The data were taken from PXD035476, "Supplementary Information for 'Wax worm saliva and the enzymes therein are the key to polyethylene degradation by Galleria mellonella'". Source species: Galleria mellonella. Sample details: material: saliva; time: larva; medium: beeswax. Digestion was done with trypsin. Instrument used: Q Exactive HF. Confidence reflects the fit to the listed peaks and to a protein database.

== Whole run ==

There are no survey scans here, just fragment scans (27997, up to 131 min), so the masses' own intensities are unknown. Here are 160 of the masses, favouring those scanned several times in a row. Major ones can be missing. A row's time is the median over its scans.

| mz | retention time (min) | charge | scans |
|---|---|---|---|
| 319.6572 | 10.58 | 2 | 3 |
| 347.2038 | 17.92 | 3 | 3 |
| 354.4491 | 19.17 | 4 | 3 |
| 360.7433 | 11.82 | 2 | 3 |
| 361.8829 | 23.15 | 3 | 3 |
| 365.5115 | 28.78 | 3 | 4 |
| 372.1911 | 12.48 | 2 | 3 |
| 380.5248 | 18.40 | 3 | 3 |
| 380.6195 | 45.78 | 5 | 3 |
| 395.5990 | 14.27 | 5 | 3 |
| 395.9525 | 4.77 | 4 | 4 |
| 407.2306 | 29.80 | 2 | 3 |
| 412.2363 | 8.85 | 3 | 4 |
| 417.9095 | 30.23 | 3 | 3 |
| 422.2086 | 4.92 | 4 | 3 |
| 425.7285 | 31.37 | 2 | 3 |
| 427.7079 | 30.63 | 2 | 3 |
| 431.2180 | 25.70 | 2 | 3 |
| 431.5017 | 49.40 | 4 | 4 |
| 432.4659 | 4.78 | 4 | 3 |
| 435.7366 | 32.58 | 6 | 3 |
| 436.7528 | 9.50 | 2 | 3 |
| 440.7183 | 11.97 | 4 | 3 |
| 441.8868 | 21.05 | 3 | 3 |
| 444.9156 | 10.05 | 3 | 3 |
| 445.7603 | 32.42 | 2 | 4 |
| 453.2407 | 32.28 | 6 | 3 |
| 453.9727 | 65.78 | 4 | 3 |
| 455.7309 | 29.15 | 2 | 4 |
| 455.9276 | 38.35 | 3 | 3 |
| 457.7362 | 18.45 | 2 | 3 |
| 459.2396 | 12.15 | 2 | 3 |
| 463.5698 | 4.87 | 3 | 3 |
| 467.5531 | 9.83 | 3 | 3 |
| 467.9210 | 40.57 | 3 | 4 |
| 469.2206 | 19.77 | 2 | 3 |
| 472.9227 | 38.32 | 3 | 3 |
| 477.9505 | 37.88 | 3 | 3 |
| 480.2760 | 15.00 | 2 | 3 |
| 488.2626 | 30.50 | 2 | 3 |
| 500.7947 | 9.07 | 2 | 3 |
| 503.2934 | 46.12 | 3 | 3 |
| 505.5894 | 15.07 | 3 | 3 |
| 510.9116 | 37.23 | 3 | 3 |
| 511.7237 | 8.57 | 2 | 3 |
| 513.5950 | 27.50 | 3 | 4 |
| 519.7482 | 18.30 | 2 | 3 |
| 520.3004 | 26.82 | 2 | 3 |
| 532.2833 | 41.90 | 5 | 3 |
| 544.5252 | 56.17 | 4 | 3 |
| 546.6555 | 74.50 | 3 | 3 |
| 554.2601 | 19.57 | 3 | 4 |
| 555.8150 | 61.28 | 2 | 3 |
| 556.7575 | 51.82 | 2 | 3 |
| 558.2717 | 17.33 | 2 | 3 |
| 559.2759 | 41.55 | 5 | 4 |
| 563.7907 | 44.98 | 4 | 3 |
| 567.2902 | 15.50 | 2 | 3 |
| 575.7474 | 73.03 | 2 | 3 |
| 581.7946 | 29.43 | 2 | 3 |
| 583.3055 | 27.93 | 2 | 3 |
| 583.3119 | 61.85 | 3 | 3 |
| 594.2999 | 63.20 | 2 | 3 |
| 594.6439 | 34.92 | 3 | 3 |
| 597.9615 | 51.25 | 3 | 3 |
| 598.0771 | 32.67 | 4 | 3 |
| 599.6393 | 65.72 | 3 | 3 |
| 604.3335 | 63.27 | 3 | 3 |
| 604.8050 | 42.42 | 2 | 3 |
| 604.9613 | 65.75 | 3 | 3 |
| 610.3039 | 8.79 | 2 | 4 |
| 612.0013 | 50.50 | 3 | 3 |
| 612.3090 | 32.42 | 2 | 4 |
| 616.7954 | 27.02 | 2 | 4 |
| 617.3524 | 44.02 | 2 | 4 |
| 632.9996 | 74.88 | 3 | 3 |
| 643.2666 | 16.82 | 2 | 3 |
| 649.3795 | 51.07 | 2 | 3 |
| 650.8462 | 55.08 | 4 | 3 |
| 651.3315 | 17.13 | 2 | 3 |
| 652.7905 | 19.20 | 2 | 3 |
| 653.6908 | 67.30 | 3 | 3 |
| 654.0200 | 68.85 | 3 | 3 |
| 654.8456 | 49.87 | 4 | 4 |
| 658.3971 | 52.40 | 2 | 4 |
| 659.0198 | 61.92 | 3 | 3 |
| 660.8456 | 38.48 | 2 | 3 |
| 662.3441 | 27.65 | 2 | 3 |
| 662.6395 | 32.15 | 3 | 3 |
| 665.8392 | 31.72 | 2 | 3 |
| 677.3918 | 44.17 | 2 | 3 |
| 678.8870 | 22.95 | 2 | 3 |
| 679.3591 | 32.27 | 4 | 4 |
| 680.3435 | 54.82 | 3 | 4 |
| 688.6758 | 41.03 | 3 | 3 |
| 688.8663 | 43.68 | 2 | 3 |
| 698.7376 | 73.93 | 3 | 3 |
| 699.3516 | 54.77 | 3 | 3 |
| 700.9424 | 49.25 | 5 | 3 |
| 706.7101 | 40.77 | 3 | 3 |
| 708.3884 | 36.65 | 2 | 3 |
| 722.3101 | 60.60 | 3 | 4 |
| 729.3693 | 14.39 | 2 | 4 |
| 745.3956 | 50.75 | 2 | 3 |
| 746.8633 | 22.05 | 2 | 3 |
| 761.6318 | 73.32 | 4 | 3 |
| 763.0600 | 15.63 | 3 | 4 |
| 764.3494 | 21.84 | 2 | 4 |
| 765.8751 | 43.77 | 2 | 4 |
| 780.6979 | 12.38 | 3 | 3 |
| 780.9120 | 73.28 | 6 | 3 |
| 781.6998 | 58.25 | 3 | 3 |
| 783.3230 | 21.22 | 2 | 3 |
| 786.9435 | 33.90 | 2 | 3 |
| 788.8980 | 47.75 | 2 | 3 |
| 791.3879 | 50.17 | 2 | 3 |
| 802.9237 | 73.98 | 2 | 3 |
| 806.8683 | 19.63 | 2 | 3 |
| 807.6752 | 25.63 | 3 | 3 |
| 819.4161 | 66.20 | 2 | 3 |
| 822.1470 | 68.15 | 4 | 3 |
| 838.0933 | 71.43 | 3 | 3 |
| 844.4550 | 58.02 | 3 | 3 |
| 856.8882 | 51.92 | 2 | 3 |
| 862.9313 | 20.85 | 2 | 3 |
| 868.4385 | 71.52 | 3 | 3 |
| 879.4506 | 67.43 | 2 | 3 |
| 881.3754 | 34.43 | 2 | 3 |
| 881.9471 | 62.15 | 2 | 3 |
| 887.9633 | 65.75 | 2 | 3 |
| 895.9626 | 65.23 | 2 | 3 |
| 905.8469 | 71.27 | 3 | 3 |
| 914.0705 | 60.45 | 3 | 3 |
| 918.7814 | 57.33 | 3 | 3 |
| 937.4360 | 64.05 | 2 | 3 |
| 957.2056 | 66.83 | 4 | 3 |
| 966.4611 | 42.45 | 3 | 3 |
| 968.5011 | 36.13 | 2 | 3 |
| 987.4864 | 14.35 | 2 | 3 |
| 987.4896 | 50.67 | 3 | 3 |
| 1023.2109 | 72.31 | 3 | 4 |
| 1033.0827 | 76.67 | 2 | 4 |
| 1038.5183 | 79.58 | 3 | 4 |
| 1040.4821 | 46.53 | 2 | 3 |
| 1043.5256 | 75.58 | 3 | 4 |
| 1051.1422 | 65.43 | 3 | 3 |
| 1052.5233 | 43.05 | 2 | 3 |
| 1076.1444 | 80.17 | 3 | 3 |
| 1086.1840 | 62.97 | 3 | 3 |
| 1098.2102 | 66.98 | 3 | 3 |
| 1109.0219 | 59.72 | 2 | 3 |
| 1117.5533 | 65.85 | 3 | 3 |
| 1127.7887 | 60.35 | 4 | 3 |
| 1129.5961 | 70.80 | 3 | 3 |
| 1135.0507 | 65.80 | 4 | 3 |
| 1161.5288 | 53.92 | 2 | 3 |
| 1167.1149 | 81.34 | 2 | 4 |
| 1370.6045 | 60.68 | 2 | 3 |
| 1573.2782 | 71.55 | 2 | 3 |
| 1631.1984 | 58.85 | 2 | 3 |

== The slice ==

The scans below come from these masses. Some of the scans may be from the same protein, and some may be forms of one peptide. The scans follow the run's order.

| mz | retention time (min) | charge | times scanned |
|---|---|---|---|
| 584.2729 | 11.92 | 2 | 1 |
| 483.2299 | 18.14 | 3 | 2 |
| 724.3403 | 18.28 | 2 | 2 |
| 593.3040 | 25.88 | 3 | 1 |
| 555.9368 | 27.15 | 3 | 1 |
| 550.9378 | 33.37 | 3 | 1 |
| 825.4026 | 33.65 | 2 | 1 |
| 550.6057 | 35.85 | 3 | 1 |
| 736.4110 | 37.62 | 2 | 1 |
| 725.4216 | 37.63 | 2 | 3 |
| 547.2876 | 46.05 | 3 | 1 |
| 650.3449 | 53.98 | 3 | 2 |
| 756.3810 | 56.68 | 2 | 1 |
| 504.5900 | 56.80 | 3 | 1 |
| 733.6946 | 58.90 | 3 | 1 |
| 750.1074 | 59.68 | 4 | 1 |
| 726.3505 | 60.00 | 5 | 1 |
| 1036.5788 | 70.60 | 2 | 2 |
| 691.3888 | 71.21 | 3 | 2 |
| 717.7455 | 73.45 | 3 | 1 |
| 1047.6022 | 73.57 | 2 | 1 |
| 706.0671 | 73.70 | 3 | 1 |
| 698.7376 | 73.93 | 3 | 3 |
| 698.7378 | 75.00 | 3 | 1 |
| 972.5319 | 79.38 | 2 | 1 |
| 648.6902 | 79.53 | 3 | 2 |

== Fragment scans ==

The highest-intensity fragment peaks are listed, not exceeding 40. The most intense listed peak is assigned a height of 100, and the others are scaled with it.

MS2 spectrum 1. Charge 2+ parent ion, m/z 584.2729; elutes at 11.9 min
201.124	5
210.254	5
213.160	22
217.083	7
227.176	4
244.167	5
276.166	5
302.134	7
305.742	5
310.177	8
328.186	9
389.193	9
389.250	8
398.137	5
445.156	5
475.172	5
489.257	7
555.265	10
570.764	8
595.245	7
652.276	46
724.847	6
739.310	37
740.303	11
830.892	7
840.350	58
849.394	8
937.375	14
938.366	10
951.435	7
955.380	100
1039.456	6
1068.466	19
Annotated peaks: 955.38: y(9); 840.35: y(8); 652.28: y(6); 739.31: y(7); 213.16: b(2); 1068.47: y(10); 937.38: y(9)-H2O; 938.37: y(9)-NH3; 328.19: b(3); 310.18: b(3)-H2O; 595.25: y(5); 217.08: DT internal
What it could be:
1) VLDTSGSMSDR, 99%
Protein: Inter-alpha-trypsin inhibitor heavy chain H4-like isoform X1 (LOC113522488, A0A6J3CFW0)

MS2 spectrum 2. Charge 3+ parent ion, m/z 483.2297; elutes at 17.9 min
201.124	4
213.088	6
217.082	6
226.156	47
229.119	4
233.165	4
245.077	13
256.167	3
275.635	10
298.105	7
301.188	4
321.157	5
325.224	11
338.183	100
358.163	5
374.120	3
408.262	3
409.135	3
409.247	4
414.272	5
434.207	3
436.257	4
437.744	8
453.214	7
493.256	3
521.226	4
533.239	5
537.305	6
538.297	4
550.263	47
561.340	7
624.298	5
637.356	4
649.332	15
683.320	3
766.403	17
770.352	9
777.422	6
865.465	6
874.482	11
Annotated peaks: 338.18: y(2); 226.16: PK internal; 550.26: y(4); 649.33: y(5); 245.08: DE internal; 874.48: y(7); 325.22: PKV internal; 275.64: y(4)++; 437.74: y(7)++; 453.21: y(3); 298.11: b(3)-H2O; 213.09: PD internal; 217.08: DE-CO internal; 777.42: y(6); 537.31: PKVPD internal; 321.16: y(2)-NH3; 624.30: y(10)++; 533.24: y(4)-NH3; 493.26: y(8)-H2O++; 374.12: DEE internal
What it could be:
1) EADEEPKVPDYR, 99%
Protein: Inter-alpha-trypsin inhibitor heavy chain H4-like isoform X1 (LOC113522488, A0A6J3CFW0)

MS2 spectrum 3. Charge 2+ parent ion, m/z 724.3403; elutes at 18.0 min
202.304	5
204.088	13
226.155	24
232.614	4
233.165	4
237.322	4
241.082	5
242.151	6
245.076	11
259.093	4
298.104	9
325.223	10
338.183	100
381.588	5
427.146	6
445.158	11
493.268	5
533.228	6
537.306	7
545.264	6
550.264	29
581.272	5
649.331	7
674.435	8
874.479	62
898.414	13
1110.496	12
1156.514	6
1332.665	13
The same neutral mass as scan 2, at another charge and at about the same time. Recurring here: scan 2's y(2), y(4), y(5) and y(7).
Annotated peaks: 338.18: y(2); 874.48: y(7); 550.26: y(4); 226.16: PK internal; 898.41: b(8); 1110.50: b(10); 445.16: b(4); 245.08: DE internal; 325.22: PKV internal; 298.10: b(3)-H2O; 649.33: y(5); 537.31: PKVPD internal; 427.15: b(4)-H2O; 241.08: EE-H2O internal; 259.09: EE internal
What it could be:
1) EADEEPKVPDYR, 90%
Protein: Inter-alpha-trypsin inhibitor heavy chain H4-like isoform X1 (LOC113522488, A0A6J3CFW0)

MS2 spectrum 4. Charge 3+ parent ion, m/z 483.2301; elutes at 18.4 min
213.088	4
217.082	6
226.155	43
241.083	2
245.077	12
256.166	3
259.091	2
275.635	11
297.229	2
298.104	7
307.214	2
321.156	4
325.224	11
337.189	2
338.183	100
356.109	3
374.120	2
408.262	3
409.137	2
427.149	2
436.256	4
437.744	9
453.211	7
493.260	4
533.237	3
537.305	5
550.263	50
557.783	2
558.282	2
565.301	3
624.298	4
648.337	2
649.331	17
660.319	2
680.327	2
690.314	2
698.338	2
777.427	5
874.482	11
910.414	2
The same precursor as scan 2. Shared peaks include scan 2's y(3), y(4), y(4)++, y(5), y(6), y(7), y(7)++ and y(10)++.
Annotated peaks: 338.18: y(2); 550.26: y(4); 226.16: PK internal; 649.33: y(5); 245.08: DE internal; 874.48: y(7); 325.22: PKV internal; 275.64: y(4)++; 437.74: y(7)++; 298.10: b(3)-H2O; 453.21: y(3); 217.08: DE-CO internal; 537.31: PKVPD internal; 777.43: y(6); 493.26: y(8)-H2O++; 321.16: y(2)-NH3; 213.09: PD internal; 624.30: y(10)++; 533.24: y(4)-NH3; 356.11: DEE-H2O internal; 259.09: EE internal; 374.12: DEE internal; 558.28: y(9)-H2O++ M+1; 557.78: y(9)-H2O++; 241.08: EE-H2O internal; 427.15: b(4)-H2O
What it could be:
1) EADEEPKVPDYR, 99%
Protein: Inter-alpha-trypsin inhibitor heavy chain H4-like isoform X1 (LOC113522488, A0A6J3CFW0)

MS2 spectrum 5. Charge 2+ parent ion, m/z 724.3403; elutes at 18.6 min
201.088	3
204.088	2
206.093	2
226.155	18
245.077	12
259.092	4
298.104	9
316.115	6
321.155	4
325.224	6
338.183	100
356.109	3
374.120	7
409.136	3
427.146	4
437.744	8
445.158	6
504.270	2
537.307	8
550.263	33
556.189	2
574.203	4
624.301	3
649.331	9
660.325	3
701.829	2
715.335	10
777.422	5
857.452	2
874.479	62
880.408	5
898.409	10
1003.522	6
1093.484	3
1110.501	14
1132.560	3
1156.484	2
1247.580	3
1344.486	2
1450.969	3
The same precursor as scan 3. Shared peaks include that scan's b(4), b(8), b(10), y(2), y(4), y(5) and y(7).
Annotated peaks: 338.18: y(2); 874.48: y(7); 550.26: y(4); 226.16: PK internal; 1110.50: b(10); 245.08: DE internal; 898.41: b(8); 715.34: parent-H2O++; 649.33: y(5); 298.10: b(3)-H2O; 437.74: y(7)++; 537.31: PKVPD internal; 374.12: DEE internal; 445.16: b(4); 325.22: PKV internal; 316.12: b(3); 1003.52: y(8); 880.41: b(8)-H2O; 777.42: y(6); 427.15: b(4)-H2O; 259.09: EE internal; 321.16: y(2)-NH3; 574.20: b(5); 1247.58: y(10); 201.09: b(2); 1132.56: y(9); 624.30: y(10)++; 356.11: DEE-H2O internal; 857.45: y(7)-NH3; 556.19: b(5)-H2O
What it could be:
1) EADEEPKVPDYR, 99%
Protein: Inter-alpha-trypsin inhibitor heavy chain H4-like isoform X1 (LOC113522488, A0A6J3CFW0)

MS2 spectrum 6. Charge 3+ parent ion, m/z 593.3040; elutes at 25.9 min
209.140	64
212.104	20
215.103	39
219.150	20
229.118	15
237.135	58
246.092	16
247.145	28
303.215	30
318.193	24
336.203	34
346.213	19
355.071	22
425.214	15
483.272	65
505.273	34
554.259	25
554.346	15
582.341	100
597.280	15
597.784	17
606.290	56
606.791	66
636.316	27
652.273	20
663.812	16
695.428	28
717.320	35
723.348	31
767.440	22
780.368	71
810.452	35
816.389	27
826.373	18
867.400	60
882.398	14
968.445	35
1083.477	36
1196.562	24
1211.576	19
Annotated peaks: 582.34: b(5); 780.37: y(7); 483.27: b(4); 209.14: a(2); 867.40: y(8); 237.14: b(2); 1083.48: y(10); 968.45: y(9); 810.45: b(7); 505.27: y(4); 336.20: b(3); 723.35: y(6); 303.22: y(2); 695.43: b(6); 247.15: VF internal; 636.32: y(5); 1196.56: y(11); 318.19: b(3)-H2O; 219.15: VF-CO internal; 346.21: VVF internal; 554.35: a(5); 229.12: LD internal
What it could be:
1) HVVFVLDTSGSMSDRK, 99%
Protein: Inter-alpha-trypsin inhibitor heavy chain H4-like isoform X1 (LOC113522488, A0A6J3CFW0)

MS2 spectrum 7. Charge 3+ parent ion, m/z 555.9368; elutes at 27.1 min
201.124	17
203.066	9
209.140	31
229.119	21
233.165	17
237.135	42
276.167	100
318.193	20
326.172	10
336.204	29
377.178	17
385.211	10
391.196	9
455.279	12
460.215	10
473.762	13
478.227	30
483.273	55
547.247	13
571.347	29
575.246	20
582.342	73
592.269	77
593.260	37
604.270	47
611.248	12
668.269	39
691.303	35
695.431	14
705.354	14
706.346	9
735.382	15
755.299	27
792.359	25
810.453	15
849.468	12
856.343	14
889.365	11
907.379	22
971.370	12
Compared with scan 6, this peptide measures about 112.10 Da lighter. The peaks in common include scan 6's b(2), b(3), b(4), b(5), b(6) and b(7). Shifted by that mass: scan 6's y(6) to 611.25 (y(5) here), y(7) to 668.27 (y(6) here), y(8) to 755.30 (y(7) here), y(9) to 856.34 (y(8) here), y(10) to 971.37 (y(9) here).
Annotated peaks: 592.27: y(11)++; 582.34: b(5); 483.27: b(4); 604.27: y(6)-CH4SO; 237.14: b(2); 668.27: y(6); 691.30: y(7)-CH4SO; 209.14: a(2); 336.20: b(3); 755.30: y(7); 907.38: y(9)-CH4SO; 229.12: LD internal; 318.19: b(3)-H2O; 377.18: y(3); 201.12: LD-CO internal; 810.45: b(7); 695.43: b(6); 856.34: y(8); 547.25: y(5)-CH4SO; 971.37: y(9); 611.25: y(5); 455.28: a(4); 460.22: y(4)-CH4SO; 203.07: SD internal
What it could be:
1) HVVFVLDTSGSM(ox)SDR, 99%
Protein: Inter-alpha-trypsin inhibitor heavy chain H4-like isoform X1 (LOC113522488, A0A6J3CFW0)

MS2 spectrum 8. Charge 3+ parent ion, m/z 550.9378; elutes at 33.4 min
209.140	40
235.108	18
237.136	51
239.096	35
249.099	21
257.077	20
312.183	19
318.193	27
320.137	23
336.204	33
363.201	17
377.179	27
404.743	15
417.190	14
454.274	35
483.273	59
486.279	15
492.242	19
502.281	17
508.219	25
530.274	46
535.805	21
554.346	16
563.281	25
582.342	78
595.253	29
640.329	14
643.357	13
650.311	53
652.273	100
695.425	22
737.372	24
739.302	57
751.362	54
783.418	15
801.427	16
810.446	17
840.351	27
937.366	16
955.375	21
Annotated peaks: 652.27: y(6); 582.34: b(5); 483.27: b(4); 739.30: y(7); 237.14: b(2); 209.14: a(2); 336.20: b(3); 595.25: y(5); 318.19: b(3)-H2O; 840.35: y(8); 377.18: y(3); 508.22: y(4); 695.43: b(6); 955.38: y(9); 810.45: b(7); 554.35: a(5); 937.37: y(9)-H2O
What it could be:
1) HVVFVLDTSGSMSDR with an M+1 precursor, 99%
Protein: Inter-alpha-trypsin inhibitor heavy chain H4-like isoform X1 (LOC113522488, A0A6J3CFW0)

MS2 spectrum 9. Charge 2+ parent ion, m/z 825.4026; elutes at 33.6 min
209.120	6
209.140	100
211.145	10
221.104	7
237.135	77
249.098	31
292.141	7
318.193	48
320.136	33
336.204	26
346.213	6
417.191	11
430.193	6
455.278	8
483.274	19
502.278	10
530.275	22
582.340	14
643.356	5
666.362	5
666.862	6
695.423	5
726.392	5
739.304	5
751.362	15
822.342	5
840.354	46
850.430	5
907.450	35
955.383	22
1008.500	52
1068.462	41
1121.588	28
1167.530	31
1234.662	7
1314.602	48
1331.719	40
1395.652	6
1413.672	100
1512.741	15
Relative to scan 7, the neutral mass is about 16.00 Da lighter. The peaks in common include that scan's b(2), b(3), b(4), b(5) and b(6). Shifted by that mass: that scan's y(7) to 739.30, y(8) to 840.35, y(9) to 955.38.
Annotated peaks: 1413.67: y(13); 209.14: a(2); 237.14: b(2); 318.19: b(3)-H2O; 1314.60: y(12); 840.35: y(8); 1068.46: y(10); 1167.53: y(11); 336.20: b(3); 955.38: y(9); 483.27: b(4); 1512.74: y(14); 582.34: b(5); 455.28: a(4); 346.21: VVF internal; 1395.65: y(13)-H2O; 739.30: y(7); 822.34: y(8)-H2O; 695.42: b(6)
What it could be:
1) HVVFVLDTSGSMSDR, 99%
Protein: Inter-alpha-trypsin inhibitor heavy chain H4-like isoform X1 (LOC113522488, A0A6J3CFW0)

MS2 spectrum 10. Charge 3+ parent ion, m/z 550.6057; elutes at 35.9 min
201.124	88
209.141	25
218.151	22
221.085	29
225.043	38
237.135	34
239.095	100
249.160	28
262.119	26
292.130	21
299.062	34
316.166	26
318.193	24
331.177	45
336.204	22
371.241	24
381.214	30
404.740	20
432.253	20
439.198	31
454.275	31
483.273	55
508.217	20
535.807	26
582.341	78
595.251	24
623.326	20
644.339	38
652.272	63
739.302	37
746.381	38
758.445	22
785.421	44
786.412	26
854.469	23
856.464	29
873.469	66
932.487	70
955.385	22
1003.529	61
Same neutral mass as scan 9, in a different charge state, but 2 min later. The peaks in common include scan 9's b(2), b(3), b(4), b(5), y(7) and y(9).
Annotated peaks: 582.34: b(5); 652.27: y(6); 483.27: b(4); 739.30: y(7); 237.14: b(2); 209.14: a(2); 318.19: b(3)-H2O; 595.25: y(5); 955.39: y(9); 336.20: b(3); 508.22: y(4)
What it could be:
1) HVVFVLDTSGSMSDR, 99%
Protein: Inter-alpha-trypsin inhibitor heavy chain H4-like isoform X1 (LOC113522488, A0A6J3CFW0)

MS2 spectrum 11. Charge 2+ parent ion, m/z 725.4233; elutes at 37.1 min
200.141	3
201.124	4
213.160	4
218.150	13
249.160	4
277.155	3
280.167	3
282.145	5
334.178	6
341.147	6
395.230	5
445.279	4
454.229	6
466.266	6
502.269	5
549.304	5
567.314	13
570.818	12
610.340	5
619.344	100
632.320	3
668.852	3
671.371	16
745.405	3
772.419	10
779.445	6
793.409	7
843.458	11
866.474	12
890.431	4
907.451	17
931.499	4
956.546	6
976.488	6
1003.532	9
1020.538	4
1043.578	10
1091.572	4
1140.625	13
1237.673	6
Annotated peaks: 619.34: y(12)++; 671.37: y(6); 1140.63: y(11); 218.15: y(2); 567.31: PPSLAT internal; 570.82: y(11)++; 843.46: y(8); 1043.58: y(10); 772.42: y(7); 454.23: PENI internal; 466.27: PPSLA internal; 1237.67: y(12); 341.15: PEN internal; 956.55: y(9); 395.23: PPSL internal; 282.15: PPS internal; 610.34: y(12)-H2O++; 201.12: y(2)-NH3; 213.16: b(2); 445.28: y(4); 200.14: y(2)-H2O
What it could be:
1) LVPPSLATPENIAK, 99%
Protein: Inter-alpha-trypsin inhibitor heavy chain H4-like isoform X1 (LOC113522488, A0A6J3CFW0)
Another precursor seems to contribute: IYGIHSYASGLLR (2+), giving 277.16: b(2); 334.18: b(3); 779.45: y(7); 866.47: y(8); 1003.53: y(9)

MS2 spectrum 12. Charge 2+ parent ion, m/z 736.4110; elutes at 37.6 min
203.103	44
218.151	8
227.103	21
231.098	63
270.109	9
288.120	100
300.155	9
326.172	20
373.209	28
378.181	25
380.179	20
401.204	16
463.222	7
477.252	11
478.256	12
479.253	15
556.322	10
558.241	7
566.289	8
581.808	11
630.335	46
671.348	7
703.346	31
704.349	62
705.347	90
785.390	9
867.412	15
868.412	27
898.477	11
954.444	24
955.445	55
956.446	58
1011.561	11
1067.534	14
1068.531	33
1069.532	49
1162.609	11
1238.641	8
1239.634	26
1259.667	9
Annotated peaks: 630.34: y(12)++; 1162.61: y(11); 581.81: y(11)++; 1259.67: y(12); 218.15: y(2)
What it could be:
1) LVPPSLATPENIAK with a sodium ion in place of a proton (+21.982 Da); the site is not settled, 35%
Protein: Inter-alpha-trypsin inhibitor heavy chain H4-like isoform X1 (LOC113522488, A0A6J3CFW0), if the peptide is right

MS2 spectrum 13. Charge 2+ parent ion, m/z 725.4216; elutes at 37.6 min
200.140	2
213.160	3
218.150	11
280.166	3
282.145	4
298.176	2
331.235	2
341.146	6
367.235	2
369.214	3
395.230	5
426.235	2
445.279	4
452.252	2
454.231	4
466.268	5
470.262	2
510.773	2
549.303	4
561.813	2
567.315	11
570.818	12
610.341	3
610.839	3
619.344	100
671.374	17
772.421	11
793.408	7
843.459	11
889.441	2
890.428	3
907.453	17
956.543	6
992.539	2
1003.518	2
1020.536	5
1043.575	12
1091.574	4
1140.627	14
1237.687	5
The same precursor as scan 11. The peaks in common include scan 11's y(7), y(8), y(9), y(10), y(11), y(11)++, y(12) and y(12)++.
Annotated peaks: 619.34: y(12)++; 671.37: y(6); 1140.63: y(11); 570.82: y(11)++; 1043.58: y(10); 218.15: y(2); 843.46: y(8); 567.32: PPSLAT internal; 772.42: y(7); 956.54: y(9); 341.15: PEN internal; 1237.69: y(12); 466.27: PPSLA internal; 395.23: PPSL internal; 282.15: PPS internal; 454.23: PENI internal; 445.28: y(4); 610.84: y(12)-H2O++ M+1; 610.34: y(12)-H2O++; 280.17: PSL-H2O internal; 369.21: PSLA internal; 213.16: b(2); 200.14: y(2)-H2O; 561.81: y(11)-H2O++; 331.24: y(3); 298.18: PSL internal; 470.26: y(9)-NH3++
What it could be:
1) LVPPSLATPENIAK, 99%
Protein: Inter-alpha-trypsin inhibitor heavy chain H4-like isoform X1 (LOC113522488, A0A6J3CFW0)

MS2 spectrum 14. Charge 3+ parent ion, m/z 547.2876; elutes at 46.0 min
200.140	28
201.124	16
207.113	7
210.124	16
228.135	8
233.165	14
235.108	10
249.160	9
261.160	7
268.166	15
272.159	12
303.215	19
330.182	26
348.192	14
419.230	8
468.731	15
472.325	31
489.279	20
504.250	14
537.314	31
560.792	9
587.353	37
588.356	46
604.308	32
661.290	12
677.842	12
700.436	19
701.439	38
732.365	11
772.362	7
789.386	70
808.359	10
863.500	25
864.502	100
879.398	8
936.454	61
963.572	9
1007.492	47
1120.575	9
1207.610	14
Annotated peaks: 789.39: y(7); 936.45: y(8); 1007.49: y(9); 604.31: y(5); 330.18: IFS-H2O internal; 489.28: y(4); 303.22: y(2); 468.73: y(8)++; 268.17: b(3)-H2O; 504.25: y(9)++; 1207.61: y(11); 348.19: IFS internal; 677.84: y(12)++; 272.16: SLA internal; 732.37: y(6); 1120.58: y(10); 560.79: y(10)++; 419.23: FSLA internal; 772.36: y(7)-NH3
What it could be:
1) ATIFSLAFGQDADRK, 99%
Protein: Inter-alpha-trypsin inhibitor heavy chain H4-like isoform X1 (LOC113522488, A0A6J3CFW0)
Another precursor seems to contribute: QVYLDALLR (2+), giving 228.14: b(2); 472.33: y(4); 587.35: y(5); 700.44: y(6); 863.50: y(7)

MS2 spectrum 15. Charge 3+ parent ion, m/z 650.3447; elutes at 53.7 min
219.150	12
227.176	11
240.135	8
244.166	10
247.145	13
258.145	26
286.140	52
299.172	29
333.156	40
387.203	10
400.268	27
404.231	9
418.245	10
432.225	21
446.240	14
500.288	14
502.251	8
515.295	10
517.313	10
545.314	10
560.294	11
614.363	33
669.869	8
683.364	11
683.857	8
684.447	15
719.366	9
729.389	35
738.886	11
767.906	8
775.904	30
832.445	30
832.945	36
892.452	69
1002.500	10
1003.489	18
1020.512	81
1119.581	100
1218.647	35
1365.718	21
Annotated peaks: 1119.58: y(9); 1020.51: y(8); 892.45: y(7); 286.14: b(3); 333.16: GQF internal; 832.95: y(14)++ M+1; 729.39: y(6); 1218.65: y(10); 614.36: y(5); 775.90: y(13)++; 832.45: y(14)++; 299.17: y(5)-NH3++; 400.27: y(3); 432.23: GQFV internal; 1365.72: y(11); 1003.49: y(8)-NH3; 446.24: LGQF internal; 247.15: FV internal; 219.15: FV-CO internal; 560.29: y(9)++; 683.36: y(11)++; 227.18: IL internal; 738.89: y(12)-NH3++; 1002.50: y(8)-H2O; 244.17: y(2); 515.30: y(4); 502.25: y(8)-NH3++
What it could be:
1) DGILGQFVVQYDVDRPK, 99%
Protein: Inter-alpha-trypsin inhibitor heavy chain H4-like isoform X1 (LOC113522488, A0A6J3CFW0)

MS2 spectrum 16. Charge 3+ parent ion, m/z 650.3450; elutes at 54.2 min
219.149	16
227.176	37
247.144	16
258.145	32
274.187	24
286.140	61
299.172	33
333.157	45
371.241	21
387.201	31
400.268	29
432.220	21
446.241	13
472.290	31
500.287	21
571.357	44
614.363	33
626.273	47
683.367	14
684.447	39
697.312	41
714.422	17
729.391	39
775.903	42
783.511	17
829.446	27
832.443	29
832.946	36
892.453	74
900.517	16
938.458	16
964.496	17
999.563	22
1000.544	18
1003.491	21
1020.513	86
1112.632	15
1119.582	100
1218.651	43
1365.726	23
The same precursor as scan 15. The peaks in common include that scan's y(7), y(8), y(9), y(10), y(11), y(11)++, y(13)++ and y(14)++.
Annotated peaks: 1119.58: y(9); 1020.51: y(8); 892.45: y(7); 286.14: b(3); 333.16: GQF internal; 1218.65: y(10); 775.90: y(13)++; 729.39: y(6); 227.18: IL internal; 832.95: y(14)++ M+1; 614.36: y(5); 299.17: y(5)-NH3++; 400.27: y(3); 832.44: y(14)++; 1365.73: y(11); 1003.49: y(8)-NH3; 247.14: FV internal; 219.15: FV-CO internal; 683.37: y(11)++; 446.24: LGQF internal
What it could be:
1) DGILGQFVVQYDVDRPK, 99%
Protein: Inter-alpha-trypsin inhibitor heavy chain H4-like isoform X1 (LOC113522488, A0A6J3CFW0)

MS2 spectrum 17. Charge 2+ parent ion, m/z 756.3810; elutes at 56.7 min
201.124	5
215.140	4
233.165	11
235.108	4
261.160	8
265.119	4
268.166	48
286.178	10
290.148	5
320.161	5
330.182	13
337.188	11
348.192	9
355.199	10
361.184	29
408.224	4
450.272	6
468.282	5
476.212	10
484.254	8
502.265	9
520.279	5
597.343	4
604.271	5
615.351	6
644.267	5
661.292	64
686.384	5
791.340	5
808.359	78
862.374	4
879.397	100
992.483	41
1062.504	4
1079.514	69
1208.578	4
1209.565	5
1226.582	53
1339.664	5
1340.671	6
Compared with scan 14, this peptide measures about 128.09 Da lighter. Shifted by that mass: that scan's y(4) to 361.18 (y(3) here), y(5) to 476.21 (y(4) here), y(6) to 604.27 (y(5) here), y(7) to 661.29 (y(6) here), y(8) to 808.36 (y(7) here).
Annotated peaks: 879.40: y(8); 808.36: y(7); 1079.51: y(10); 661.29: y(6); 1226.58: y(11); 268.17: b(3)-H2O; 992.48: y(9); 361.18: y(3); 330.18: IFS-H2O internal; 233.17: IF-CO internal; 476.21: y(4); 286.18: b(3); 502.27: b(5)-H2O; 348.19: IFS internal; 261.16: IF internal; 1340.67: y(12) M+1; 615.35: b(6)-H2O; 520.28: b(5); 201.12: SL internal; 604.27: y(5); 1339.66: y(12); 290.15: y(2); 686.38: b(7)-H2O; 1209.57: y(11)-NH3; 644.27: y(6)-NH3; 791.34: y(7)-NH3; 215.14: TI internal; 862.37: y(8)-NH3; 235.11: FS internal; 1208.58: y(11)-H2O
What it could be:
1) ATIFSLAFGQDADR, 99%
Protein: Inter-alpha-trypsin inhibitor heavy chain H4-like isoform X1 (LOC113522488, A0A6J3CFW0)

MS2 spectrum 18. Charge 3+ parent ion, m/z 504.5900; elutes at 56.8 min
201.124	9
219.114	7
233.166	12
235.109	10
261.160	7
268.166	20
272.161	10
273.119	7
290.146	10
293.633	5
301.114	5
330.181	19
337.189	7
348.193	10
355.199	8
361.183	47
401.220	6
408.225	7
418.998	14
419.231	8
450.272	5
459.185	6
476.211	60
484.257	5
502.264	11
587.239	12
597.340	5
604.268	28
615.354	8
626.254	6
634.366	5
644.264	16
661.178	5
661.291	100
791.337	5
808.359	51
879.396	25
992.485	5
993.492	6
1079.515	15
Same neutral mass as scan 17, in a different charge state and at about the same time. The peaks in common include that scan's y(3), y(4), y(5), y(6), y(7), y(8), y(9) and y(10).
Annotated peaks: 661.29: y(6); 476.21: y(4); 808.36: y(7); 361.18: y(3); 604.27: y(5); 879.40: y(8); 268.17: b(3)-H2O; 330.18: IFS-H2O internal; 644.26: y(6)-NH3; 1079.52: y(10); 587.24: y(5)-NH3; 233.17: IF-CO internal; 502.26: b(5)-H2O; 348.19: IFS internal; 235.11: FS internal; 272.16: SLA internal; 290.15: y(2); 201.12: SL internal; 419.23: FSLA internal; 615.35: b(6)-H2O; 261.16: IF internal; 219.11: AF internal; 273.12: y(2)-NH3; 993.49: y(9) M+1; 459.19: y(4)-NH3; 301.11: GQD internal; 293.63: y(5)-H2O++; 791.34: y(7)-NH3; 992.49: y(9)
What it could be:
1) ATIFSLAFGQDADR, 99%
Protein: Inter-alpha-trypsin inhibitor heavy chain H4-like isoform X1 (LOC113522488, A0A6J3CFW0)

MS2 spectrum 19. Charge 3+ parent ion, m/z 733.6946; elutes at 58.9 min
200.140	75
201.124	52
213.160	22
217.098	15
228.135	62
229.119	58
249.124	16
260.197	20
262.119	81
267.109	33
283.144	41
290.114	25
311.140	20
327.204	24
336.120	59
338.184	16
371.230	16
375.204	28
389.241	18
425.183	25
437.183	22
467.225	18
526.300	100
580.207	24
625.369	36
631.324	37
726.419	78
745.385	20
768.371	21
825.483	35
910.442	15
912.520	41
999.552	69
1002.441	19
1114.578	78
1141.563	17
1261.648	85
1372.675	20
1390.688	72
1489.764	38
Annotated peaks: 526.30: y(4); 1261.65: y(11); 262.12: FN internal; 726.42: y(6); 1114.58: y(10); 200.14: NI-CO internal; 1390.69: y(12); 999.55: y(9); 228.14: NI internal; 336.12: b(3); 229.12: VE internal; 201.12: VT internal; 912.52: y(8); 283.14: YF-CO internal; 1489.76: y(13); 631.32: y(11)++; 625.37: y(5); 825.48: y(7); 267.11: HE internal; 375.20: FNI internal; 425.18: YFN internal; 580.21: b(5)-NH3; 327.20: NIV internal; 213.16: IV internal; 311.14: YF internal; 260.20: y(2); 745.39: y(13)++; 1372.68: y(12)-H2O; 389.24: y(3); 467.23: TVHE internal; 371.23: y(3)-H2O; 338.18: TVH internal
What it could be:
1) GDYFNIVEFDSSVTVHELK, 99%
Protein: Inter-alpha-trypsin inhibitor heavy chain H4-like isoform X1 (LOC113522488, A0A6J3CFW0)

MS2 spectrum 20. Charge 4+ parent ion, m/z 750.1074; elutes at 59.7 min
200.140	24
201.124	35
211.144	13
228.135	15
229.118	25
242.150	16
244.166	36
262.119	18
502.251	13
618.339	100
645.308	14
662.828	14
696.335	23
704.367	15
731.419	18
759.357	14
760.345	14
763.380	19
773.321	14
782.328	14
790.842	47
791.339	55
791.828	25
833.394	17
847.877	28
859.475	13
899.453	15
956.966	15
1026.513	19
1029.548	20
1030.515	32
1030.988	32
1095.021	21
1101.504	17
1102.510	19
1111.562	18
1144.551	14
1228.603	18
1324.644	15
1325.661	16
Against scan 19, this peptide measures about 798.34 Da heavier. Moved by the same mass, divided by the ion's charge: that scan's y(4) to 1324.64 (y(11) here), y(11)++ to 1030.52 (y(18)++ here), y(13)++ to 1144.55 (y(20)++ here).
Annotated peaks: 244.17: y(2); 1030.52: y(18)++; 1095.02: y(19)++; 763.38: y(20)+++; 899.45: y(16)++; 956.97: y(17)++; 1324.64: y(11); 1144.55: y(20)++; 662.83: y(11)++; 502.25: y(4)
What it could be:
1) GDYFNIVEFDSSVTVHELKEADEEPK, 90%
Protein: Inter-alpha-trypsin inhibitor heavy chain H4-like isoform X1 (LOC113522488, A0A6J3CFW0)

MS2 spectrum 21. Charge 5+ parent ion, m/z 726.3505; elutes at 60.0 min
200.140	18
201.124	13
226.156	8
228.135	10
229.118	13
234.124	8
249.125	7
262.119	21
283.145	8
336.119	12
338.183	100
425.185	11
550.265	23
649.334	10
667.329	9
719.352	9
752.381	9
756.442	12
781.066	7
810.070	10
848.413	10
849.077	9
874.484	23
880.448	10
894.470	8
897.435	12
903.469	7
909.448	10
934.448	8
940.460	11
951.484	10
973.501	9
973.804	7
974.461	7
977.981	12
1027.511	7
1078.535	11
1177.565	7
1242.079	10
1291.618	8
Against scan 4, the neutral mass is about 2180.05 Da heavier. Shared peaks include scan 4's y(2), y(4), y(5) and y(7).
Annotated peaks: 338.18: y(2); 550.27: y(4); 874.48: y(7); 262.12: FN internal; 200.14: NI-CO internal; 201.12: VT internal; 229.12: VE internal; 336.12: b(3); 977.98: y(16)++; 897.44: y(23)+++; 940.46: y(24)+++; 425.19: YFN internal; 810.07: y(21)+++; 909.45: y(15)++; 228.14: NI internal; 848.41: y(22)+++; 649.33: y(5); 226.16: PK internal; 234.12: FN-CO internal; 1027.51: y(17)++; 781.07: y(20)+++
What it could be:
1) GDYFNIVEFDSSVTVHELKEADEEPKVPDYR, 90%
Protein: Inter-alpha-trypsin inhibitor heavy chain H4-like isoform X1 (LOC113522488, A0A6J3CFW0)

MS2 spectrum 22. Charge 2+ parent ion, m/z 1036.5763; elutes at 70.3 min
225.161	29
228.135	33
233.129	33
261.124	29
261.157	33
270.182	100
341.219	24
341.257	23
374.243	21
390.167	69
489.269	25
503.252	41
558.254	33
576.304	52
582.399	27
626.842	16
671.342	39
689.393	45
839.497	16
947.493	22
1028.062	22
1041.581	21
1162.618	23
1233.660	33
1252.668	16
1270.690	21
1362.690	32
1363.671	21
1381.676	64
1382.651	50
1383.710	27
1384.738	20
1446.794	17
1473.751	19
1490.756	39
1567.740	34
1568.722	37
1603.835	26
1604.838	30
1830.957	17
Annotated peaks: 576.30: y(5); 689.39: y(6); 1490.76: y(13); 228.14: VQ internal; 261.16: y(2); 1233.66: y(11); 1362.69: y(12); 1604.84: y(14) M+1; 225.16: b(2)-NH3; 582.40: b(5); 1603.84: y(14); 489.27: y(4); 341.22: IVQ internal; 341.26: b(3); 1162.62: y(10); 1028.06: parent-NH3++; 1041.58: b(9); 1270.69: b(11); 374.24: y(3); 1473.75: y(13)-NH3; 1830.96: y(16); 1252.67: b(11)-H2O; 626.84: b(11)-H2O++; 839.50: b(7)
What it could be:
1) KIVQLQEAMQTILSDLNK, 99%
Protein: Inter-alpha-trypsin inhibitor heavy chain H4-like isoform X1 (LOC113522488, A0A6J3CFW0)

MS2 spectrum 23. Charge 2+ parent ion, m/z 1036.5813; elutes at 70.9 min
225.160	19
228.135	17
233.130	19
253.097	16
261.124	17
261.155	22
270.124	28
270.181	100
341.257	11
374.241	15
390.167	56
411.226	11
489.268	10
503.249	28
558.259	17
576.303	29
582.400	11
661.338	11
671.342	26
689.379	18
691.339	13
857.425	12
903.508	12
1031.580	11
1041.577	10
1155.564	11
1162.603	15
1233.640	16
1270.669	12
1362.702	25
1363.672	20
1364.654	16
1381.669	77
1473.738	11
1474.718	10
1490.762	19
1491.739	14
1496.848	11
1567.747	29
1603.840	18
The same precursor as scan 22. The peaks in common include that scan's y(4), y(5), y(6), y(10), y(11), y(12), y(13) and y(14).
Annotated peaks: 576.30: y(5); 1362.70: y(12); 261.16: y(2); 1490.76: y(13); 225.16: b(2)-NH3; 1603.84: y(14); 689.38: y(6); 1233.64: y(11); 1162.60: y(10); 374.24: y(3); 903.51: y(8); 1270.67: b(11); 1496.85: b(13); 1473.74: y(13)-NH3; 1031.58: y(9); 341.26: b(3); 582.40: b(5); 489.27: y(4); 1041.58: b(9)
What it could be:
1) KIVQLQEAMQTILSDLNK, 99%
Protein: Inter-alpha-trypsin inhibitor heavy chain H4-like isoform X1 (LOC113522488, A0A6J3CFW0)

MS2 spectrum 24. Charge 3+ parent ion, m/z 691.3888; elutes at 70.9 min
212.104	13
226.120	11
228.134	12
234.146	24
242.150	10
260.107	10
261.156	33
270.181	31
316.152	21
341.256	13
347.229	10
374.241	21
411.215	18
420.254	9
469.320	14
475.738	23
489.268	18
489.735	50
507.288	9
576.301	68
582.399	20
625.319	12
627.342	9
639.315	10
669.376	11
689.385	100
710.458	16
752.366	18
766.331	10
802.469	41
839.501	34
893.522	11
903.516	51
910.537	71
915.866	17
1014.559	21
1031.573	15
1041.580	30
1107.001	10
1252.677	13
The same neutral mass as scan 23, in a different charge state and at about the same time. The peaks in common include that scan's b(9), y(2), y(3), y(4), y(5), y(6), y(8) and y(9).
Annotated peaks: 689.39: y(6); 910.54: b(8); 576.30: y(5); 903.52: y(8); 802.47: y(7); 839.50: b(7); 261.16: y(2); 1041.58: b(9); 374.24: y(3); 1014.56: y(9)-NH3; 316.15: LSD internal; 582.40: b(5); 489.27: y(4); 710.46: b(6); 1031.57: y(9); 469.32: b(4); 341.26: b(3); 1252.68: b(11)-H2O; 228.13: VQ internal; 260.11: MQ internal; 242.15: QL internal; 420.25: b(7)++; 507.29: y(9)-H2O++
What it could be:
1) KIVQLQEAMQTILSDLNK, 99%
Protein: Inter-alpha-trypsin inhibitor heavy chain H4-like isoform X1 (LOC113522488, A0A6J3CFW0)

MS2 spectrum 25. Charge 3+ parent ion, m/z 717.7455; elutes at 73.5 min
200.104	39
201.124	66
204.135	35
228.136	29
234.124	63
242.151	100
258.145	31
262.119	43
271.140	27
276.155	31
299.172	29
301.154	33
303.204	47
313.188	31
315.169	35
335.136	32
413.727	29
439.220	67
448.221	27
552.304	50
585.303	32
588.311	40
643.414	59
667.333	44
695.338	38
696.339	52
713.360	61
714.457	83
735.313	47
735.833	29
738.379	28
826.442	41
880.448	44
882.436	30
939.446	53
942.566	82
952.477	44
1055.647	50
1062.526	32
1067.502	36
Annotated peaks: none
What it could be: no reliable match

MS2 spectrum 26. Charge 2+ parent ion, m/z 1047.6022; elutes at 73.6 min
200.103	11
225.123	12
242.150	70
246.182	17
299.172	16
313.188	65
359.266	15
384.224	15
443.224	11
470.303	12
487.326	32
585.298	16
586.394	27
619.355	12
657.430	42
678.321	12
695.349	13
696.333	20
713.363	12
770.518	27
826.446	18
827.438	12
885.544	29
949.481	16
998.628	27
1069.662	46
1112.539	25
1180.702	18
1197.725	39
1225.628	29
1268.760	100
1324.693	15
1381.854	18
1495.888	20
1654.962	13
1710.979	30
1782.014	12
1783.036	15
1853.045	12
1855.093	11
Annotated peaks: 1268.76: y(12); 242.15: b(2); 313.19: b(3); 1069.66: y(10); 657.43: y(6); 1197.73: y(11); 487.33: y(4); 1710.98: y(17); 885.54: y(8); 586.39: y(5); 998.63: y(9); 770.52: y(7); 1495.89: y(14); 696.33: b(8)-NH3; 1381.85: y(13); 826.45: b(9); 1180.70: y(11)-NH3; 246.18: y(2); 299.17: NIA internal; 359.27: y(3); 384.22: b(4); 1324.69: b(14); 695.35: b(8)-H2O; 713.36: b(8); 1782.01: y(18); 1853.05: y(19); 225.12: b(2)-NH3; 470.30: y(4)-NH3; 200.10: QA internal
What it could be:
1) LQAAGGTNIAQALDIAVQIVK, 99%
Protein: Inter-alpha-trypsin inhibitor heavy chain H4-like isoform X1 (LOC113522488, A0A6J3CFW0)

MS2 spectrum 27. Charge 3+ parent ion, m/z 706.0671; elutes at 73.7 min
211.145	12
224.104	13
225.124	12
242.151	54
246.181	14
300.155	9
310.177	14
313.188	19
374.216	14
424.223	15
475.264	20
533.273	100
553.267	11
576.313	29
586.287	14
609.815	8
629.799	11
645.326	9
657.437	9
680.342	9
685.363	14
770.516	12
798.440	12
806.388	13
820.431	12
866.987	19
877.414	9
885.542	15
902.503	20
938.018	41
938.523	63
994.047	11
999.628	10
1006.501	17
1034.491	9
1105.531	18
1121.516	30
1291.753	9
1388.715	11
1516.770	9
Annotated peaks: 938.52: y(19)++ M+1; 242.15: b(2); 938.02: y(19)++; 902.50: y(18)++; 866.99: y(17)++; 313.19: b(3); 424.22: b(5)-NH3; 246.18: y(2); 770.52: y(7); 225.12: b(2)-NH3; 657.44: y(6)
What it could be:
1) LQAAGGTNIAQALDIAVQIVK with a sodium ion in place of a proton (+21.982 Da) (unlocalised), 40%
Protein: Inter-alpha-trypsin inhibitor heavy chain H4-like isoform X1 (LOC113522488, A0A6J3CFW0), if the peptide is right

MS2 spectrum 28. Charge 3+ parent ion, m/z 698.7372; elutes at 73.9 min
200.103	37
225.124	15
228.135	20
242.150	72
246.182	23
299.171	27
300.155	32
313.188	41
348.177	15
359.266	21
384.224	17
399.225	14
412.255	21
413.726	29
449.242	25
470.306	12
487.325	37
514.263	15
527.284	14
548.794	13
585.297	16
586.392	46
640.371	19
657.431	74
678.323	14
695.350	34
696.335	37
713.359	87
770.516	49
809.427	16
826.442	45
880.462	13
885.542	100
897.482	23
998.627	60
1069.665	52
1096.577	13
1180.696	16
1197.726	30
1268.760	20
The same neutral mass as scan 26, in a different charge state and at about the same time. The peaks in common include that scan's y(5), y(6), y(7), y(8), y(9), y(10), y(11) and y(12).
Annotated peaks: 885.54: y(8); 713.36: b(8); 657.43: y(6); 242.15: b(2); 998.63: y(9); 1069.67: y(10); 770.52: y(7); 586.39: y(5); 826.44: b(9); 313.19: b(3); 487.33: y(4); 696.34: b(8)-NH3; 200.10: QA internal; 695.35: b(8)-H2O; 300.16: ALD internal; 1197.73: y(11); 299.17: NIA internal; 246.18: y(2); 897.48: b(10); 359.27: y(3); 412.26: IAVQ internal; 228.14: NI internal; 1268.76: y(12); 384.22: b(4); 1180.70: y(11)-NH3; 225.12: b(2)-NH3; 399.23: DIAV internal; 1096.58: b(12); 880.46: b(10)-NH3
What it could be:
1) LQAAGGTNIAQALDIAVQIVK, 99%
Protein: Inter-alpha-trypsin inhibitor heavy chain H4-like isoform X1 (LOC113522488, A0A6J3CFW0)

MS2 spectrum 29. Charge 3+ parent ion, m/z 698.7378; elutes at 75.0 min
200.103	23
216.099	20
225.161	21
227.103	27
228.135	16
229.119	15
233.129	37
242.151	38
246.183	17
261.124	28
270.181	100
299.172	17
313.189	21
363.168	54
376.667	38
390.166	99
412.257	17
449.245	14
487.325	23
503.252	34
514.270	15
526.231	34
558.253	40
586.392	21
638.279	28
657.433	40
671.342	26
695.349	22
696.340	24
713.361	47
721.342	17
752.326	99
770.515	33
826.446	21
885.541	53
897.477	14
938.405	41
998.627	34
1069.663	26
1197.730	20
The same neutral mass as scan 26, in a different charge state. Shared peaks include that scan's y(4), y(5), y(6), y(7), y(8), y(9), y(10) and y(11).
Annotated peaks: 885.54: y(8); 713.36: b(8); 657.43: y(6); 242.15: b(2); 998.63: y(9); 770.52: y(7); 1069.66: y(10); 696.34: b(8)-NH3; 487.33: y(4); 200.10: AAG internal; 695.35: b(8)-H2O; 313.19: b(3); 826.45: b(9); 586.39: y(5); 216.10: GGT internal; 1197.73: y(11); 246.18: y(2); 299.17: NIA internal; 412.26: IAVQ internal; 897.48: b(10)
What it could be:
1) LQAAGGTNIAQALDIAVQIVK, 99%
Protein: Inter-alpha-trypsin inhibitor heavy chain H4-like isoform X1 (LOC113522488, A0A6J3CFW0)

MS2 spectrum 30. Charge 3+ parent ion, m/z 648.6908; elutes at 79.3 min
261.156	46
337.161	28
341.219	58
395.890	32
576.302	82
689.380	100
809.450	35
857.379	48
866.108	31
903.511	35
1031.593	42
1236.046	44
Compared with scan 22, this peptide measures about 128.09 Da lighter. Recurring here: scan 22's y(2), y(5) and y(6).
Annotated peaks: 689.38: y(6); 576.30: y(5); 341.22: b(3); 261.16: y(2); 1031.59: y(9); 903.51: y(8)
What it could be:
1) IVQLQEAMQTILSDLNK, 90%
Protein: Inter-alpha-trypsin inhibitor heavy chain H4-like isoform X1 (LOC113522488, A0A6J3CFW0)

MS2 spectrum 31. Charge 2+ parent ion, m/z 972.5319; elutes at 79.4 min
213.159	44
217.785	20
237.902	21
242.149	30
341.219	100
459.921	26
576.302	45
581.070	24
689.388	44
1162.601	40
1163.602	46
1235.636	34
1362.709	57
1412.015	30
Same neutral mass as scan 30, in a different charge state and at about the same time. Recurring here: scan 30's b(3), y(5) and y(6).
Annotated peaks: 341.22: b(3); 1362.71: y(12); 1163.60: y(10) M+1; 576.30: y(5); 213.16: b(2); 689.39: y(6); 1162.60: y(10); 242.15: QL internal
What it could be:
1) IVQLQEAMQTILSDLNK, 90%
Protein: Inter-alpha-trypsin inhibitor heavy chain H4-like isoform X1 (LOC113522488, A0A6J3CFW0)

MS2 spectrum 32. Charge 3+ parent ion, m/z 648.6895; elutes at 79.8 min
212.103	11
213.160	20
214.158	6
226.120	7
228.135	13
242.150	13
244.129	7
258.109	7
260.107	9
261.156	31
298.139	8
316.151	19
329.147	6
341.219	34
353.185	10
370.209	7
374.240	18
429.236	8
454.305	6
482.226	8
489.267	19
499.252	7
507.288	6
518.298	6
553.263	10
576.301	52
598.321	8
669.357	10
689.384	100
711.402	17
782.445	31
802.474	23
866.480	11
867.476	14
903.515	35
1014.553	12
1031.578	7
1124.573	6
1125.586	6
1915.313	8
Same neutral mass as scan 31, at another charge and at about the same time. The peaks in common include that scan's b(2), b(3), y(5) and y(6).
Annotated peaks: 689.38: y(6); 576.30: y(5); 903.52: y(8); 341.22: b(3); 261.16: y(2); 782.45: b(7); 802.47: y(7); 213.16: b(2); 489.27: y(4); 316.15: LSD internal; 374.24: y(3); 711.40: b(6); 228.14: VQ internal; 242.15: QL internal; 1014.55: y(9)-NH3; 260.11: MQ internal; 429.24: ILSD internal; 298.14: LSD-H2O internal; 258.11: QE internal; 244.13: y(2)-NH3; 499.25: QLQE internal; 1031.58: y(9); 370.21: QLQ internal; 1125.59: b(10)-H2O M+1; 454.31: b(4); 214.16: QL-CO internal; 329.15: QEA internal; 1124.57: b(10)-H2O; 507.29: y(9)-H2O++
What it could be:
1) IVQLQEAMQTILSDLNK, 99%
Protein: Inter-alpha-trypsin inhibitor heavy chain H4-like isoform X1 (LOC113522488, A0A6J3CFW0)

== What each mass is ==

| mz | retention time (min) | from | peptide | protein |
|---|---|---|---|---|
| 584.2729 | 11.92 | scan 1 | VLDTSGSMSDR | Inter-alpha-trypsin inhibitor heavy chain H4-like isoform X1 (A0A6J3CFW0) |
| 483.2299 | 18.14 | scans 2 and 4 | EADEEPKVPDYR | Inter-alpha-trypsin inhibitor heavy chain H4-like isoform X1 (A0A6J3CFW0) |
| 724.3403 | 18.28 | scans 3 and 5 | EADEEPKVPDYR | Inter-alpha-trypsin inhibitor heavy chain H4-like isoform X1 (A0A6J3CFW0) |
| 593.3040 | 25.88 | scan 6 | HVVFVLDTSGSMSDRK | Inter-alpha-trypsin inhibitor heavy chain H4-like isoform X1 (A0A6J3CFW0) |
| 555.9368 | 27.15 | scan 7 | HVVFVLDTSGSM(ox)SDR | Inter-alpha-trypsin inhibitor heavy chain H4-like isoform X1 (A0A6J3CFW0) |
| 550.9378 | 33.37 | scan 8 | HVVFVLDTSGSMSDR with an M+1 precursor | Inter-alpha-trypsin inhibitor heavy chain H4-like isoform X1 (A0A6J3CFW0) |
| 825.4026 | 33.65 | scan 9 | HVVFVLDTSGSMSDR | Inter-alpha-trypsin inhibitor heavy chain H4-like isoform X1 (A0A6J3CFW0) |
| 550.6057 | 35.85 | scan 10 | HVVFVLDTSGSMSDR | Inter-alpha-trypsin inhibitor heavy chain H4-like isoform X1 (A0A6J3CFW0) |
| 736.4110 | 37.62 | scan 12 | LVPPSLATPENIAK with a sodium ion in place of a proton (+21.982 Da); the site is not settled (only a guess) | Inter-alpha-trypsin inhibitor heavy chain H4-like isoform X1 (A0A6J3CFW0), if the peptide is right |
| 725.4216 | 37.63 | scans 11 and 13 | LVPPSLATPENIAK | Inter-alpha-trypsin inhibitor heavy chain H4-like isoform X1 (A0A6J3CFW0) |
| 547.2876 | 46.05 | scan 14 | ATIFSLAFGQDADRK | Inter-alpha-trypsin inhibitor heavy chain H4-like isoform X1 (A0A6J3CFW0) |
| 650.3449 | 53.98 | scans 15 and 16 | DGILGQFVVQYDVDRPK | Inter-alpha-trypsin inhibitor heavy chain H4-like isoform X1 (A0A6J3CFW0) |
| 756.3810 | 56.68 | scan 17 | ATIFSLAFGQDADR | Inter-alpha-trypsin inhibitor heavy chain H4-like isoform X1 (A0A6J3CFW0) |
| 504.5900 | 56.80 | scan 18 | ATIFSLAFGQDADR | Inter-alpha-trypsin inhibitor heavy chain H4-like isoform X1 (A0A6J3CFW0) |
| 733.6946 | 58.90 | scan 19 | GDYFNIVEFDSSVTVHELK | Inter-alpha-trypsin inhibitor heavy chain H4-like isoform X1 (A0A6J3CFW0) |
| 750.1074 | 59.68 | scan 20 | GDYFNIVEFDSSVTVHELKEADEEPK | Inter-alpha-trypsin inhibitor heavy chain H4-like isoform X1 (A0A6J3CFW0) |
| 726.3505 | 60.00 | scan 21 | GDYFNIVEFDSSVTVHELKEADEEPKVPDYR | Inter-alpha-trypsin inhibitor heavy chain H4-like isoform X1 (A0A6J3CFW0) |
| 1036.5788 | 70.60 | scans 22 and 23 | KIVQLQEAMQTILSDLNK | Inter-alpha-trypsin inhibitor heavy chain H4-like isoform X1 (A0A6J3CFW0) |
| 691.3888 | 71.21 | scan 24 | KIVQLQEAMQTILSDLNK | Inter-alpha-trypsin inhibitor heavy chain H4-like isoform X1 (A0A6J3CFW0) |
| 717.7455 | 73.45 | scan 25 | unlabelled | - |
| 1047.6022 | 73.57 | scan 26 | LQAAGGTNIAQALDIAVQIVK | Inter-alpha-trypsin inhibitor heavy chain H4-like isoform X1 (A0A6J3CFW0) |
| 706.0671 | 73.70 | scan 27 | LQAAGGTNIAQALDIAVQIVK plus a sodium ion in place of a proton (+21.982 Da), site not determined (only a guess) | Inter-alpha-trypsin inhibitor heavy chain H4-like isoform X1 (A0A6J3CFW0), if the peptide is right |
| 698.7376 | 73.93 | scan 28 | LQAAGGTNIAQALDIAVQIVK | Inter-alpha-trypsin inhibitor heavy chain H4-like isoform X1 (A0A6J3CFW0) |
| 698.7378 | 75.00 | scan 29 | LQAAGGTNIAQALDIAVQIVK | Inter-alpha-trypsin inhibitor heavy chain H4-like isoform X1 (A0A6J3CFW0) |
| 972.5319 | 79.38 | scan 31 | IVQLQEAMQTILSDLNK | Inter-alpha-trypsin inhibitor heavy chain H4-like isoform X1 (A0A6J3CFW0) |
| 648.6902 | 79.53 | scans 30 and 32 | IVQLQEAMQTILSDLNK | Inter-alpha-trypsin inhibitor heavy chain H4-like isoform X1 (A0A6J3CFW0) |

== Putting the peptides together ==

- Scans 1, 2, 3, 4, 5, 6, 7, 8, 9, 10, 11, 13, 14, 15, 16, 17, 18, 19, 20, 21, 22, 23, 24, 26, 28, 29, 30, 31 and 32: 14 peptides of Inter-alpha-trypsin inhibitor heavy chain H4-like isoform X1 (LOC113522488, A0A6J3CFW0). These scans cover residues 296-312, 338-401, 413-426, 434-454 and 541-555 of its 995 residues. Scans 12 and 27 may belong here too.